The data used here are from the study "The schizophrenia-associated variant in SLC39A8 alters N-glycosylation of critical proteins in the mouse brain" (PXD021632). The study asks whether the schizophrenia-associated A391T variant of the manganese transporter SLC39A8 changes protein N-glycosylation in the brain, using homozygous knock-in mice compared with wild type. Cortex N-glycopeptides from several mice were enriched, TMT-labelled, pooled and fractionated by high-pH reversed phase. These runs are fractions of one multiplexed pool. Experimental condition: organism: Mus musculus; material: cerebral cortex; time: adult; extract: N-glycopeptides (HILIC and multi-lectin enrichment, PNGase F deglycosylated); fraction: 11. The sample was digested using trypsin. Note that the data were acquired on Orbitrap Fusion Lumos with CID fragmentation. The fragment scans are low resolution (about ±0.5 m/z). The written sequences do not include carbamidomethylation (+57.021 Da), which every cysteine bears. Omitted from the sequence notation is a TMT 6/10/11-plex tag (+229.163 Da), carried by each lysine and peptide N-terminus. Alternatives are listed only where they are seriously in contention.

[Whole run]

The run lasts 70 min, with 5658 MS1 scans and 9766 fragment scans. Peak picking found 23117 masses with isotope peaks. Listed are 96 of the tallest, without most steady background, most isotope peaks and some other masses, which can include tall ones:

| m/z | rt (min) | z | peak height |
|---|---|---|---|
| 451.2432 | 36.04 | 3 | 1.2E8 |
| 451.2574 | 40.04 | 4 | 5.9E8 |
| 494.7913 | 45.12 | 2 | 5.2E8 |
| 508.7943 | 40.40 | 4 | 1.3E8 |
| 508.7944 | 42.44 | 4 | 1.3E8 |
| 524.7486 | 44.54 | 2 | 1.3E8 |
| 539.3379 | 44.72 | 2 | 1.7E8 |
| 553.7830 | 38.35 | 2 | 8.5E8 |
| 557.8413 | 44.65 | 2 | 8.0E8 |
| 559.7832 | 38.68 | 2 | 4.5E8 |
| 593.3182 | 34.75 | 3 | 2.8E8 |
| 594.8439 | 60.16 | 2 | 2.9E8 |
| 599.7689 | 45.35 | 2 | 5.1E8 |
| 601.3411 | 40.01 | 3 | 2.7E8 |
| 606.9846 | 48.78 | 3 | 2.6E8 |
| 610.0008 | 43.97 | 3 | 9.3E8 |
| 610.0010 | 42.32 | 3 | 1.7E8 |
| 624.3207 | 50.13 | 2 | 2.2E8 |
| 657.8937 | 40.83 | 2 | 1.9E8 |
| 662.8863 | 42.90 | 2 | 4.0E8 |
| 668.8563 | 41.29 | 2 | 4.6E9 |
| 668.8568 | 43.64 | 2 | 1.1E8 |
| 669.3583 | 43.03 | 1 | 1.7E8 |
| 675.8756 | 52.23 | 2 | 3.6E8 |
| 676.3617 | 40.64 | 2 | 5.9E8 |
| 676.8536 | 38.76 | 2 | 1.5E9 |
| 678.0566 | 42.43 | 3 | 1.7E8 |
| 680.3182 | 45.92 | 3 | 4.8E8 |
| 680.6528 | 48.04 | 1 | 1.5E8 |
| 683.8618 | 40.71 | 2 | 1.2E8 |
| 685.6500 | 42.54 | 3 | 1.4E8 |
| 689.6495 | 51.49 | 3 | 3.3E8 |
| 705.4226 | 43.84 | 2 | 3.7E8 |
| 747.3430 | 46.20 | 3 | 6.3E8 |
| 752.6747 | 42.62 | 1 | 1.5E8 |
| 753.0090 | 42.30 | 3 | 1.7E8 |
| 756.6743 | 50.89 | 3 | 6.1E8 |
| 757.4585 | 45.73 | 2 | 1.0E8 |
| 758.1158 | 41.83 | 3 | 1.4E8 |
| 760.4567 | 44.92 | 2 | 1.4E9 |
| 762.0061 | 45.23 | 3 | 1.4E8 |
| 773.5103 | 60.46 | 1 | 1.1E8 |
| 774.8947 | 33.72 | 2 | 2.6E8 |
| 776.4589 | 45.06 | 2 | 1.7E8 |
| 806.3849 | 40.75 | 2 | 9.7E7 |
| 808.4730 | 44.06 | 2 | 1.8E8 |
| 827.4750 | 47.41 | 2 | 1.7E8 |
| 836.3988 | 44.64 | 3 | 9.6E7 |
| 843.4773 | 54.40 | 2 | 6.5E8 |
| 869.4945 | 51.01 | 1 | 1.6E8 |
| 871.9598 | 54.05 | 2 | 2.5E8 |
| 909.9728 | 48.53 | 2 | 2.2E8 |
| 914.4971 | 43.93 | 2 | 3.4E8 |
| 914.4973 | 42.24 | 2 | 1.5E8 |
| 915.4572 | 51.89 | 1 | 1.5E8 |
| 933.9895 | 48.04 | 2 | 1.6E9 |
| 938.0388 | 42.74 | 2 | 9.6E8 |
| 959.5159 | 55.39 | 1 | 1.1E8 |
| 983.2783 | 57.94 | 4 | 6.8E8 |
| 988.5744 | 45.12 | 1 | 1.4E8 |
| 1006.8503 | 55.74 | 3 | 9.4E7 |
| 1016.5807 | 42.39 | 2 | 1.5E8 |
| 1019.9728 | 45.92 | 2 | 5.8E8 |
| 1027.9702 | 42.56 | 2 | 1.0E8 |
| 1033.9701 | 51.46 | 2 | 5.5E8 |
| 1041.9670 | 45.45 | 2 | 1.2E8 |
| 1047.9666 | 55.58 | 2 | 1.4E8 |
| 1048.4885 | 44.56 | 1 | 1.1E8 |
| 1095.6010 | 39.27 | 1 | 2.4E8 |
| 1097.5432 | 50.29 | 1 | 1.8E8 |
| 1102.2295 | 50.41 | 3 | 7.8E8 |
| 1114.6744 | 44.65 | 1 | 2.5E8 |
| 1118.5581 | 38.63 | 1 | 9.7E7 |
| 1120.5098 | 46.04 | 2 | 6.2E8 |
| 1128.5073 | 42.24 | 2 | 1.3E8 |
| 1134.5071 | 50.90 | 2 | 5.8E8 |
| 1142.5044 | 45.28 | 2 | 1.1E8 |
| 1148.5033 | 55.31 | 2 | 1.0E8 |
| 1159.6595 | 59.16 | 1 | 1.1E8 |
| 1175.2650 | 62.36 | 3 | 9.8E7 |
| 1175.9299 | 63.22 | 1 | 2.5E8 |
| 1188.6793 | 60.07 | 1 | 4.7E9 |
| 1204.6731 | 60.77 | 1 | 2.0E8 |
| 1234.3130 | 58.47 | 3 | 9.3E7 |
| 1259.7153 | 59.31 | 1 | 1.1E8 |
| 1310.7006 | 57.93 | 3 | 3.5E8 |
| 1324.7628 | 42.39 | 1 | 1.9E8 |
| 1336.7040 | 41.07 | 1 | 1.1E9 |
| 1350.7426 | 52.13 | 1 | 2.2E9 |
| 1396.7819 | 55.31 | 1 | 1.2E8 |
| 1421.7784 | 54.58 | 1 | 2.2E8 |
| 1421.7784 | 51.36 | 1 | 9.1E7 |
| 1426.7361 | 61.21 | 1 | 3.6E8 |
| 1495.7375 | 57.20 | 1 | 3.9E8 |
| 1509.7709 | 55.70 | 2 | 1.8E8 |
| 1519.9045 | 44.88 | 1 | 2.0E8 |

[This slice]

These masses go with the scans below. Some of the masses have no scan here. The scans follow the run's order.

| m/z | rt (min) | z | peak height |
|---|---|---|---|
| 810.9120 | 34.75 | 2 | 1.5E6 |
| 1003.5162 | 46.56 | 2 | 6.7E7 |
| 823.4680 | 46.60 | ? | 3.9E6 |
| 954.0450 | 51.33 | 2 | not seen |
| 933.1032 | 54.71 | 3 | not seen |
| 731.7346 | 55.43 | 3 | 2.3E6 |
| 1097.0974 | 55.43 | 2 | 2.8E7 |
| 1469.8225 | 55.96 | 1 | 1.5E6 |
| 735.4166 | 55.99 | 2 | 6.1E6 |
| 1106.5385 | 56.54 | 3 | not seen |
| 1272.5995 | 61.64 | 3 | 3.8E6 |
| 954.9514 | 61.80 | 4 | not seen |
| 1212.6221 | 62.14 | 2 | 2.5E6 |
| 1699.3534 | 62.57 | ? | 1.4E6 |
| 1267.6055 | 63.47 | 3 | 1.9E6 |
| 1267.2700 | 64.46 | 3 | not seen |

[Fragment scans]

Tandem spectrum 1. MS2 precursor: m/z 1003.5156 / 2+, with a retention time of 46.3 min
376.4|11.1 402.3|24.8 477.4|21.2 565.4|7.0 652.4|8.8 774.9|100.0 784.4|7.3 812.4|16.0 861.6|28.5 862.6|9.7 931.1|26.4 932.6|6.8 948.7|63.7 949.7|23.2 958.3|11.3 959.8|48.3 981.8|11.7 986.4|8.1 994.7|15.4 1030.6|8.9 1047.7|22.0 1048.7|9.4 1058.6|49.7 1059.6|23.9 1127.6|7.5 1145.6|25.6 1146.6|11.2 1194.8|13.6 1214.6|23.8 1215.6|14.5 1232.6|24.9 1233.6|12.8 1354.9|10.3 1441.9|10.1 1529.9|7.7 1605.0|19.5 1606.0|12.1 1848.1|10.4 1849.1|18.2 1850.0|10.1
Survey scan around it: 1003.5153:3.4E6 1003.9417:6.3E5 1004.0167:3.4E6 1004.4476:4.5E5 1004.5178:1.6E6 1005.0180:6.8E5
Suggested sequence: GN[Deamidated]YSCFVSSPSITK [0.95]
Marked peaks: 376.4 y1, 402.3 b2, 477.4 y2, 565.4 b3, 652.4 b4, 784.4 a5, 812.4 b5, 861.6 y6, 862.6 y6 M+1, 948.7 y7, 949.7 y7 M+1, 994.7 p-H2O^2+, 1030.6 a7 or y8-NH3, 1047.7 y8, 1048.7 y8 M+1, 1058.6 b7, 1059.6 b7 M+1, 1127.6 b8-H2O, 1145.6 b8, 1146.6 b8 M+1, 1194.8 y9, 1214.6 b9-H2O, 1232.6 b9, 1233.6 b9 M+1, 1354.9 y10, 1441.9 y11, 1529.9 b12, 1605.0 y12, 1606.0 y12 M+1

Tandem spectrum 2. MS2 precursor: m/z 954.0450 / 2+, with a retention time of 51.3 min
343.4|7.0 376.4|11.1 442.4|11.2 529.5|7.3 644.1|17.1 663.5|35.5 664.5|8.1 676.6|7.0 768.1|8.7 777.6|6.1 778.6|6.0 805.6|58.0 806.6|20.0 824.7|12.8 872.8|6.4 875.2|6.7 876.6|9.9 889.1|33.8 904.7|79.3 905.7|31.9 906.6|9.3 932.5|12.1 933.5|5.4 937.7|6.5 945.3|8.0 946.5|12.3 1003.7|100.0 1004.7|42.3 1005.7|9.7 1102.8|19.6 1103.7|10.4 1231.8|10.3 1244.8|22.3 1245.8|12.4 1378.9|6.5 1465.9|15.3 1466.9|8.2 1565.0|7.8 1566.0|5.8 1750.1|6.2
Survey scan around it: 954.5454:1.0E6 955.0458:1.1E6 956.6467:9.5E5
Suggested sequence: LVSFEVPQN[Deamidated]TSVK [0.95]
Marked peaks: 343.4 b1, 376.4 y1, 442.4 b2, 529.5 b3, 663.5 y4, 664.5 y4 M+1, 676.6 b4, 777.6 a5, 778.6 y5, 805.6 b5, 806.6 b5 M+1, 876.6 a6, 904.7 b6, 905.7 b6 M+1, 906.6 y6, 945.3 p-H2O^2+, 1003.7 y7, 1004.7 y7 M+1, 1102.8 y8, 1103.7 y8 M+1, 1231.8 y9, 1244.8 b9, 1245.8 b9 M+1, 1378.9 y10, 1465.9 y11, 1466.9 y11 M+1, 1565.0 y12, 1566.0 y12 M+1

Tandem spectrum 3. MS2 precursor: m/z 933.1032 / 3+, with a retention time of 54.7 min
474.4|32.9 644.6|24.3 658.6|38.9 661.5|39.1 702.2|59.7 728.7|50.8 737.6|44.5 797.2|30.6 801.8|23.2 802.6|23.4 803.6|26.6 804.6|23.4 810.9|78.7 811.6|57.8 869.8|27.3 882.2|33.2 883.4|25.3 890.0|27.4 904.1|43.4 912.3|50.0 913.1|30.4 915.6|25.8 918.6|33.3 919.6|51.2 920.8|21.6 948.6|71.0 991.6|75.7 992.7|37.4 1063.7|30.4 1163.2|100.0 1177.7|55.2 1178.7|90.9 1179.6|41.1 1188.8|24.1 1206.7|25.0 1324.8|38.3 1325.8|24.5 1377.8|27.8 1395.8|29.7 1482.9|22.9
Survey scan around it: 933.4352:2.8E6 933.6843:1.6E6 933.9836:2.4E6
Suggested sequence: GNYGWQAGN[Deamidated]HSAFWGMTLDEGIR [0.65]; or GN[Deamidated]YGWQAGNHSAFWGMTLDEGIR [0.15]
The site of the modification is ambiguous.
Marked peaks under the best match: 474.4 y4, 658.6 b10^2+, 702.2 b11^2+, 737.6 b12^2+, 803.6 y7, 904.1 b14^2+, 991.6 y9, 992.7 y9 M+1, 1063.7 b8, 1177.7 y10, 1178.7 b9, 1179.6 b9 M+1, 1324.8 y11, 1325.8 y11 M+1, 1377.8 y12-H2O, 1395.8 y12, 1482.9 y13

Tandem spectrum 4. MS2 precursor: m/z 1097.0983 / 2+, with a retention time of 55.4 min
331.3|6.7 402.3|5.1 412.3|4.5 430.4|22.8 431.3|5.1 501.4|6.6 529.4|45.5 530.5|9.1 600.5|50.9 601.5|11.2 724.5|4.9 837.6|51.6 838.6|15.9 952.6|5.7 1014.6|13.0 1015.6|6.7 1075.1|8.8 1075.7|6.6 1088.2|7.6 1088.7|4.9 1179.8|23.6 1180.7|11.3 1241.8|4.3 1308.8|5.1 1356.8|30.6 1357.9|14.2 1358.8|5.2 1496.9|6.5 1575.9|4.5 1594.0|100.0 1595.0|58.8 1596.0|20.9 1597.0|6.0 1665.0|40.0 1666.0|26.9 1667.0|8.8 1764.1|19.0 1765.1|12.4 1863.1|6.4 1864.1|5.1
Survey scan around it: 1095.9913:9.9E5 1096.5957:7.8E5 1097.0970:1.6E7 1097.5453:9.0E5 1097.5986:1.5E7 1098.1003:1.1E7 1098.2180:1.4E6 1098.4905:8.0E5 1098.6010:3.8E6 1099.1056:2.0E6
Suggested sequence: TVVAPSTEGGLN[Deamidated]LTSTFLR [0.99]
Marked peaks: 331.3 b1, 402.3 a2, 412.3 b2-H2O, 430.4 b2, 431.3 b2 M+1, 501.4 a3, 529.4 b3, 530.5 b3 M+1, 600.5 b4, 601.5 b4 M+1, 724.5 y6, 837.6 y7, 838.6 y7 M+1, 952.6 y8, 1014.6 b8, 1015.6 b8 M+1, 1088.2 p-H2O^2+, 1179.8 y11, 1180.7 y11 M+1, 1241.8 b11, 1308.8 y12, 1356.8 b12, 1357.9 b12 M+1, 1496.9 y14, 1575.9 y15-H2O, 1594.0 y15, 1595.0 y15 M+1, 1665.0 y16, 1666.0 y16 M+1, 1764.1 y17, 1765.1 y17 M+1, 1863.1 y18, 1864.1 y18 M+1

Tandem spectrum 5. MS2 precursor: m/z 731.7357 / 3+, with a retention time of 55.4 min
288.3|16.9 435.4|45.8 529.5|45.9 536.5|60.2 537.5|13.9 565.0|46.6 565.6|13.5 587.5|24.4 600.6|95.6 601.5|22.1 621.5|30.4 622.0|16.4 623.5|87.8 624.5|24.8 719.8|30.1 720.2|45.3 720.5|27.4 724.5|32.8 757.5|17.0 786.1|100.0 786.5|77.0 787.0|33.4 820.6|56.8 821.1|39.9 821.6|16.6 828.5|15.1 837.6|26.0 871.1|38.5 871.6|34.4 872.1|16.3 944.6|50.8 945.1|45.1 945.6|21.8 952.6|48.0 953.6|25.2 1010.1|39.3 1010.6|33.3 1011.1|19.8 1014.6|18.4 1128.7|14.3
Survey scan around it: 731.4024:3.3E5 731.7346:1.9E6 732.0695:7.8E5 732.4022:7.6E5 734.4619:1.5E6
The same neutral mass as scan 4, in a different charge state and at about the same time. The peaks in common include that scan's b3, b4, b8, y6, y7 and y8.
Suggested sequence: TVVAPSTEGGLN[Deamidated]LTSTFLR [0.98]
Marked peaks: 288.3 y2, 435.4 y3, 529.5 b3, 536.5 y4, 537.5 y4 M+1, 565.0 b10^2+, 600.6 b4, 601.5 b4 M+1, 621.5 b11^2+, 623.5 y5, 624.5 y5 M+1, 724.5 y6, 786.1 b14^2+, 820.6 b15-H2O^2+ or y7-NH3, 837.6 y7, 871.1 b16-H2O^2+, 944.6 b17-H2O^2+, 952.6 y8, 953.6 y8 M+1, 1010.1 b18^2+, 1014.6 b8, 1128.7 b10

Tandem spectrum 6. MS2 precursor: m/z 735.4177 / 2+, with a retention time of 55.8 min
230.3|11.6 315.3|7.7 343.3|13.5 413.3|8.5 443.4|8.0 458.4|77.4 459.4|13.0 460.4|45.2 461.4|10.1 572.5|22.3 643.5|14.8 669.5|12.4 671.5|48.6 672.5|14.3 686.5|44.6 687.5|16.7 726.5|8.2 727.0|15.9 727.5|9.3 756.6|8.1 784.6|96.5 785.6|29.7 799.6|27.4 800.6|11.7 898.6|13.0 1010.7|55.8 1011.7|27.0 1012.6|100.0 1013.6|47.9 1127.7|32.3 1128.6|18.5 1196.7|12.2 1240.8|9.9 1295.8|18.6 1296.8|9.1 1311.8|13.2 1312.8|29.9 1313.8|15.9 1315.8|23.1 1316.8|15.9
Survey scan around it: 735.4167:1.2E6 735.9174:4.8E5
Suggested sequence: LDNVLPEWVR [0.99]
Marked peaks: 315.3 a1, 343.3 b1, 443.4 y3-NH3, 458.4 b2, 459.4 b2 M+1, 460.4 y3, 461.4 y3 M+1, 572.5 b3, 643.5 a4, 669.5 y5-NH3, 671.5 b4, 672.5 b4 M+1, 686.5 y5, 687.5 y5 M+1, 726.5 p-H2O^2+, 756.6 a5, 784.6 b5, 785.6 b5 M+1, 799.6 y6, 800.6 y6 M+1, 898.6 y7, 1010.7 b7, 1011.7 b7 M+1, 1012.6 y8, 1013.6 y8 M+1, 1127.7 y9, 1128.6 y9 M+1, 1196.7 b8, 1295.8 b9, 1296.8 b9 M+1

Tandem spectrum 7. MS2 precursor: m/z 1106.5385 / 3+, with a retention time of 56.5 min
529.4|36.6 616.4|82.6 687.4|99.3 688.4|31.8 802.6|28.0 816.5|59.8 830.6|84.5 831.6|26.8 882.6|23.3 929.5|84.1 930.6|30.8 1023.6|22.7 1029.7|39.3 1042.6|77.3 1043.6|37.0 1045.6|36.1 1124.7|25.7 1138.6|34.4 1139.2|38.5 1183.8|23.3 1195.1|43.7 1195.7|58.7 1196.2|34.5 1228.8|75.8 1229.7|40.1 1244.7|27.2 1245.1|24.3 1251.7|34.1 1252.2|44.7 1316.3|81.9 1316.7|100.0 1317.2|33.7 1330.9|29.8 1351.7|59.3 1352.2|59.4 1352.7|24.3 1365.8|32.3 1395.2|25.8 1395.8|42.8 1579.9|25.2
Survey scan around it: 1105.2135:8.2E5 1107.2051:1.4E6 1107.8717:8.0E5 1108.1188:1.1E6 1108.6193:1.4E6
Suggested sequence: IVSPGFPGNYSN[Deamidated]N[Deamidated]LTCHWLLEAPESQR [0.40]; or IVSPGFPGN[Deamidated]YSN[Deamidated]NLTCHWLLEAPESQR [0.25]; or IVSPGFPGN[Deamidated]YSNN[Deamidated]LTCHWLLEAPESQR [0.20]
The site of the modification is ambiguous.
Marked peaks under the best match: 529.4 b3, 616.4 y5, 687.4 y6, 688.4 y6 M+1, 802.6 a6, 816.5 y7, 830.6 b6, 831.6 b6 M+1, 929.5 y8, 930.6 y8 M+1, 1042.6 y9, 1043.6 y9 M+1, 1045.6 b17^2+, 1138.6 b18^2+, 1195.1 b19^2+, 1228.8 y10, 1229.7 y10 M+1, 1244.7 y21^2+, 1251.7 b20^2+, 1316.3 b21^2+, 1351.7 b22^2+, 1365.8 y11, 1395.2 y24^2+

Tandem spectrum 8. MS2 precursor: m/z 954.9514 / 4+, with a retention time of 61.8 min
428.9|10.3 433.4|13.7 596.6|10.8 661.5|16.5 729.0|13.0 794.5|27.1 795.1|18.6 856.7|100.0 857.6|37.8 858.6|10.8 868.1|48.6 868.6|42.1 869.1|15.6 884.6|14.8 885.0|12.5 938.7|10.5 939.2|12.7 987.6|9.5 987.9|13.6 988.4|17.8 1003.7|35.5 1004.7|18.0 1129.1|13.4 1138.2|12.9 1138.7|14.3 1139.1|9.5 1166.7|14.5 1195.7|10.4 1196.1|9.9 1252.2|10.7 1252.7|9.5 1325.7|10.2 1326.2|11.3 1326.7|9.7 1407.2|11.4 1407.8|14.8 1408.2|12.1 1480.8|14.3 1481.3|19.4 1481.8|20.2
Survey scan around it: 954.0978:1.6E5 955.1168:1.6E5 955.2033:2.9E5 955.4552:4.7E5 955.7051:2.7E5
Suggested sequence: DEDAENLGHFVMFPAN[Deamidated]GSIDLM[Oxidation]YFPYYGK picked at isotope +1 [0.60]; or DEDAEN[Deamidated]LGHFVMFPAN[Deamidated]GSIDLM[Oxidation]YFPYYGK [0.15]; or DEDAEN[Deamidated]LGHFVMFPANGSIDLM[Oxidation]YFPYYGK picked at isotope +1 [0.05]
The extra dalton could be deamidation or an isotope peak.
Marked peaks under the best match: 428.9 y5^2+, 433.4 y2, 596.6 y3, 729.0 b11^2+, 794.5 b12^2+, 856.7 y5, 857.6 y5 M+1, 868.1 b13^2+, 1003.7 y6, 1004.7 y6 M+1, 1138.2 b19^2+, 1166.7 y7, 1195.7 b20^2+, 1252.2 b21^2+, 1325.7 b22^2+, 1407.2 b23^2+, 1480.8 b24^2+

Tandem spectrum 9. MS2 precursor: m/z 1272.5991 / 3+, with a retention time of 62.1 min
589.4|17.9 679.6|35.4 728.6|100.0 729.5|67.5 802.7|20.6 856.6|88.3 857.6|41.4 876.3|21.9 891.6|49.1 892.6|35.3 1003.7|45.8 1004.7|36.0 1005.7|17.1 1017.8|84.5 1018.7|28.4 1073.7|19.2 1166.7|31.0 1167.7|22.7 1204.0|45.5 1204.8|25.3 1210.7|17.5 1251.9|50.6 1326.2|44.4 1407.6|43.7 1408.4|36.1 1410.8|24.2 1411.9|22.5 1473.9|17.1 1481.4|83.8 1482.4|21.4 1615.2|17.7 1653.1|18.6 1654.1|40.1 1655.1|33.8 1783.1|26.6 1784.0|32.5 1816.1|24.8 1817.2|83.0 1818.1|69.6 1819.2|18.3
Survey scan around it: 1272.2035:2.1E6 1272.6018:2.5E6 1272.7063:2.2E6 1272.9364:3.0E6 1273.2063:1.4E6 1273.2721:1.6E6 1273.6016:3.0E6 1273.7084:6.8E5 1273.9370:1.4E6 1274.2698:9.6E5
Suggested sequence: DEDAENLGHFVM[Oxidation]FPAN[Deamidated]GSIDLMYFPYYGK [0.80]
Marked peaks: 589.4 b3, 679.6 b10^2+, 802.7 b12^2+, 856.6 y5, 857.6 y5 M+1, 876.3 b13^2+, 1003.7 y6, 1004.7 y6 M+1, 1017.8 b16^2+, 1073.7 b8, 1166.7 y7, 1167.7 y7 M+1, 1204.0 b20^2+, 1210.7 b9, 1407.6 b23^2+, 1410.8 y9, 1411.9 y9 M+1, 1783.1 y13, 1784.0 y13 M+1

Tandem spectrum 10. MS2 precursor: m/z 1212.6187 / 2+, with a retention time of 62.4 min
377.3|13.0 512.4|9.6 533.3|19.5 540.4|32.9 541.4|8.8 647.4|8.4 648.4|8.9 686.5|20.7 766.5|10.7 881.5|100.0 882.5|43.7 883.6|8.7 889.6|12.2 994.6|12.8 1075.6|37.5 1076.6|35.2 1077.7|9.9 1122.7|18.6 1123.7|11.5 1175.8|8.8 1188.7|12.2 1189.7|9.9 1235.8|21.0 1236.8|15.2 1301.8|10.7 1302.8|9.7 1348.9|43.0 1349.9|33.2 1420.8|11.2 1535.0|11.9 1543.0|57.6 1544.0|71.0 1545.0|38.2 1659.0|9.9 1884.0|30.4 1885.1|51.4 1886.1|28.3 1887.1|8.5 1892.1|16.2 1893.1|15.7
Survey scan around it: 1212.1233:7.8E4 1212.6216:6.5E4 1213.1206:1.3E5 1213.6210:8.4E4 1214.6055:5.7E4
Suggested sequence: FYPEDLQLIWLEN[Deamidated]GNVSR picked at isotope +1 [0.60]; or FYPEDLQLIWLEN[Deamidated]GN[Deamidated]VSR [0.25]
The extra dalton could be deamidation or an isotope peak.
Marked peaks under the best match: 377.3 b1, 512.4 a2, 540.4 b2, 541.4 b2 M+1, 647.4 y6, 766.5 b4, 881.5 b5, 882.5 b5 M+1, 889.6 y8, 994.6 b6, 1075.6 y9, 1122.7 b7, 1123.7 b7 M+1, 1188.7 y10, 1189.7 y10 M+1, 1235.8 b8, 1236.8 b8 M+1, 1301.8 y11, 1302.8 y11 M+1, 1348.9 b9, 1349.9 b9 M+1, 1535.0 b10, 1543.0 y13, 1884.0 y16, 1892.1 b13, 1893.1 b13 M+1

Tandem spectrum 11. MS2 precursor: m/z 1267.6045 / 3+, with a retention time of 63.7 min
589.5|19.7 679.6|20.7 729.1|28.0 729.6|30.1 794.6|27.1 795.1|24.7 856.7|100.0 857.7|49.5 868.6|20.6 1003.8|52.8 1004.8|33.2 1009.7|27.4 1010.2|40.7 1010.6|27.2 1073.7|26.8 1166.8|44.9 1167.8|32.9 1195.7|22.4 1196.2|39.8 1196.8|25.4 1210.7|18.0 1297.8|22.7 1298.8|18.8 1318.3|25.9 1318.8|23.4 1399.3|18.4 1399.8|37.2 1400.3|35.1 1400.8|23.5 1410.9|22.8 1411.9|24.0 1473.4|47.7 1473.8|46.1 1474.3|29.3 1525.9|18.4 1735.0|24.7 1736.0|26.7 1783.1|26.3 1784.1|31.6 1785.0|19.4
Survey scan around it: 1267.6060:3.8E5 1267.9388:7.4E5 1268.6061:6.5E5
Suggested sequence: DEDAEN[Deamidated]LGHFVMFPAN[Deamidated]GSIDLMYFPYYGK [0.35]; or DEDAENLGHFVMFPAN[Deamidated]GSIDLMYFPYYGK picked at isotope +1 [0.20]
The extra dalton could be deamidation or an isotope peak.
Marked peaks under the best match: 589.5 b3, 729.6 b11^2+, 795.1 b12^2+, 856.7 y5, 857.7 y5 M+1, 868.6 b13^2+, 1003.8 y6, 1004.8 y6 M+1, 1010.2 b16^2+, 1166.8 y7, 1167.8 y7 M+1, 1196.2 b20^2+, 1297.8 y8, 1298.8 y8 M+1, 1318.3 b22^2+, 1399.8 b23^2+, 1410.9 y9, 1411.9 y9 M+1, 1473.4 b24^2+, 1525.9 y10, 1783.1 y13, 1784.1 y13 M+1

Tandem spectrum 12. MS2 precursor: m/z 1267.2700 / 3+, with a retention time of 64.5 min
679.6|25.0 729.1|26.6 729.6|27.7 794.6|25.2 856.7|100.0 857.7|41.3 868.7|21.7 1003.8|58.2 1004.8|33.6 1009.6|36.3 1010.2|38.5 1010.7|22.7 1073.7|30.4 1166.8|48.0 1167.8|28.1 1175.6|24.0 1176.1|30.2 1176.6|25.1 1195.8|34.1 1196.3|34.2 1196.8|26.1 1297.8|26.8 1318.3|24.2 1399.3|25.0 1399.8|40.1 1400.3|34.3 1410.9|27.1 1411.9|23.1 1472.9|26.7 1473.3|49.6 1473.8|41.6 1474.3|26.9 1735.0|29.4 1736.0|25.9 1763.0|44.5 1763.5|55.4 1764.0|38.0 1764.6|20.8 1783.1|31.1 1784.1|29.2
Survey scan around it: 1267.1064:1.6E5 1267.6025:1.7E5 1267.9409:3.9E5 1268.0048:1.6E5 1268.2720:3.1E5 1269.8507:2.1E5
Suggested sequence: DEDAENLGHFVMFPAN[Deamidated]GSIDLMYFPYYGK [0.70]; or DEDAEN[Deamidated]LGHFVMFPANGSIDLMYFPYYGK [0.05]
The site of the modification is ambiguous.
Marked peaks under the best match: 679.6 b10^2+, 729.1 b11^2+, 794.6 b12^2+, 856.7 y5, 857.7 y5 M+1, 1003.8 y6, 1004.8 y6 M+1, 1009.6 b16^2+, 1073.7 b8, 1166.8 y7, 1167.8 y7 M+1, 1195.8 b20^2+, 1297.8 y8, 1399.3 b23^2+, 1410.9 y9, 1411.9 y9 M+1, 1472.9 b24^2+, 1735.0 b13, 1736.0 b13 M+1, 1783.1 y13, 1784.1 y13 M+1

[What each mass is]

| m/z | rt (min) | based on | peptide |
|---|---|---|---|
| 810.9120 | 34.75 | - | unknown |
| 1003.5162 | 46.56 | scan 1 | GN[Deamidated]YSCFVSSPSITK |
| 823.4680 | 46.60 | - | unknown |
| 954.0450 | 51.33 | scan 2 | LVSFEVPQN[Deamidated]TSVK |
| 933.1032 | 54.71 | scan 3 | GNYGWQAGN[Deamidated]HSAFWGMTLDEGIR (site uncertain) |
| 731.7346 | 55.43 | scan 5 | TVVAPSTEGGLN[Deamidated]LTSTFLR |
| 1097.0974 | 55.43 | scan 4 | TVVAPSTEGGLN[Deamidated]LTSTFLR |
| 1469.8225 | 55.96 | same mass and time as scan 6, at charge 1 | LDNVLPEWVR |
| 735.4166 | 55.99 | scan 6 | LDNVLPEWVR |
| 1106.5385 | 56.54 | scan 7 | IVSPGFPGNYSN[Deamidated]N[Deamidated]LTCHWLLEAPESQR (site uncertain) |
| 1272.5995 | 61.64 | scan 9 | DEDAENLGHFVM[Oxidation]FPAN[Deamidated]GSIDLMYFPYYGK (uncertain) |
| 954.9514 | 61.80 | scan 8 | DEDAENLGHFVMFPAN[Deamidated]GSIDLM[Oxidation]YFPYYGK picked at isotope +1 (uncertain) |
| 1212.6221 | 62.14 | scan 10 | FYPEDLQLIWLEN[Deamidated]GNVSR picked at isotope +1 (uncertain) |
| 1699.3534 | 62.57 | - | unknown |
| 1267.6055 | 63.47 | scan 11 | DEDAEN[Deamidated]LGHFVMFPAN[Deamidated]GSIDLMYFPYYGK (only a guess) |
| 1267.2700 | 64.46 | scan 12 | DEDAENLGHFVMFPAN[Deamidated]GSIDLMYFPYYGK (uncertain) |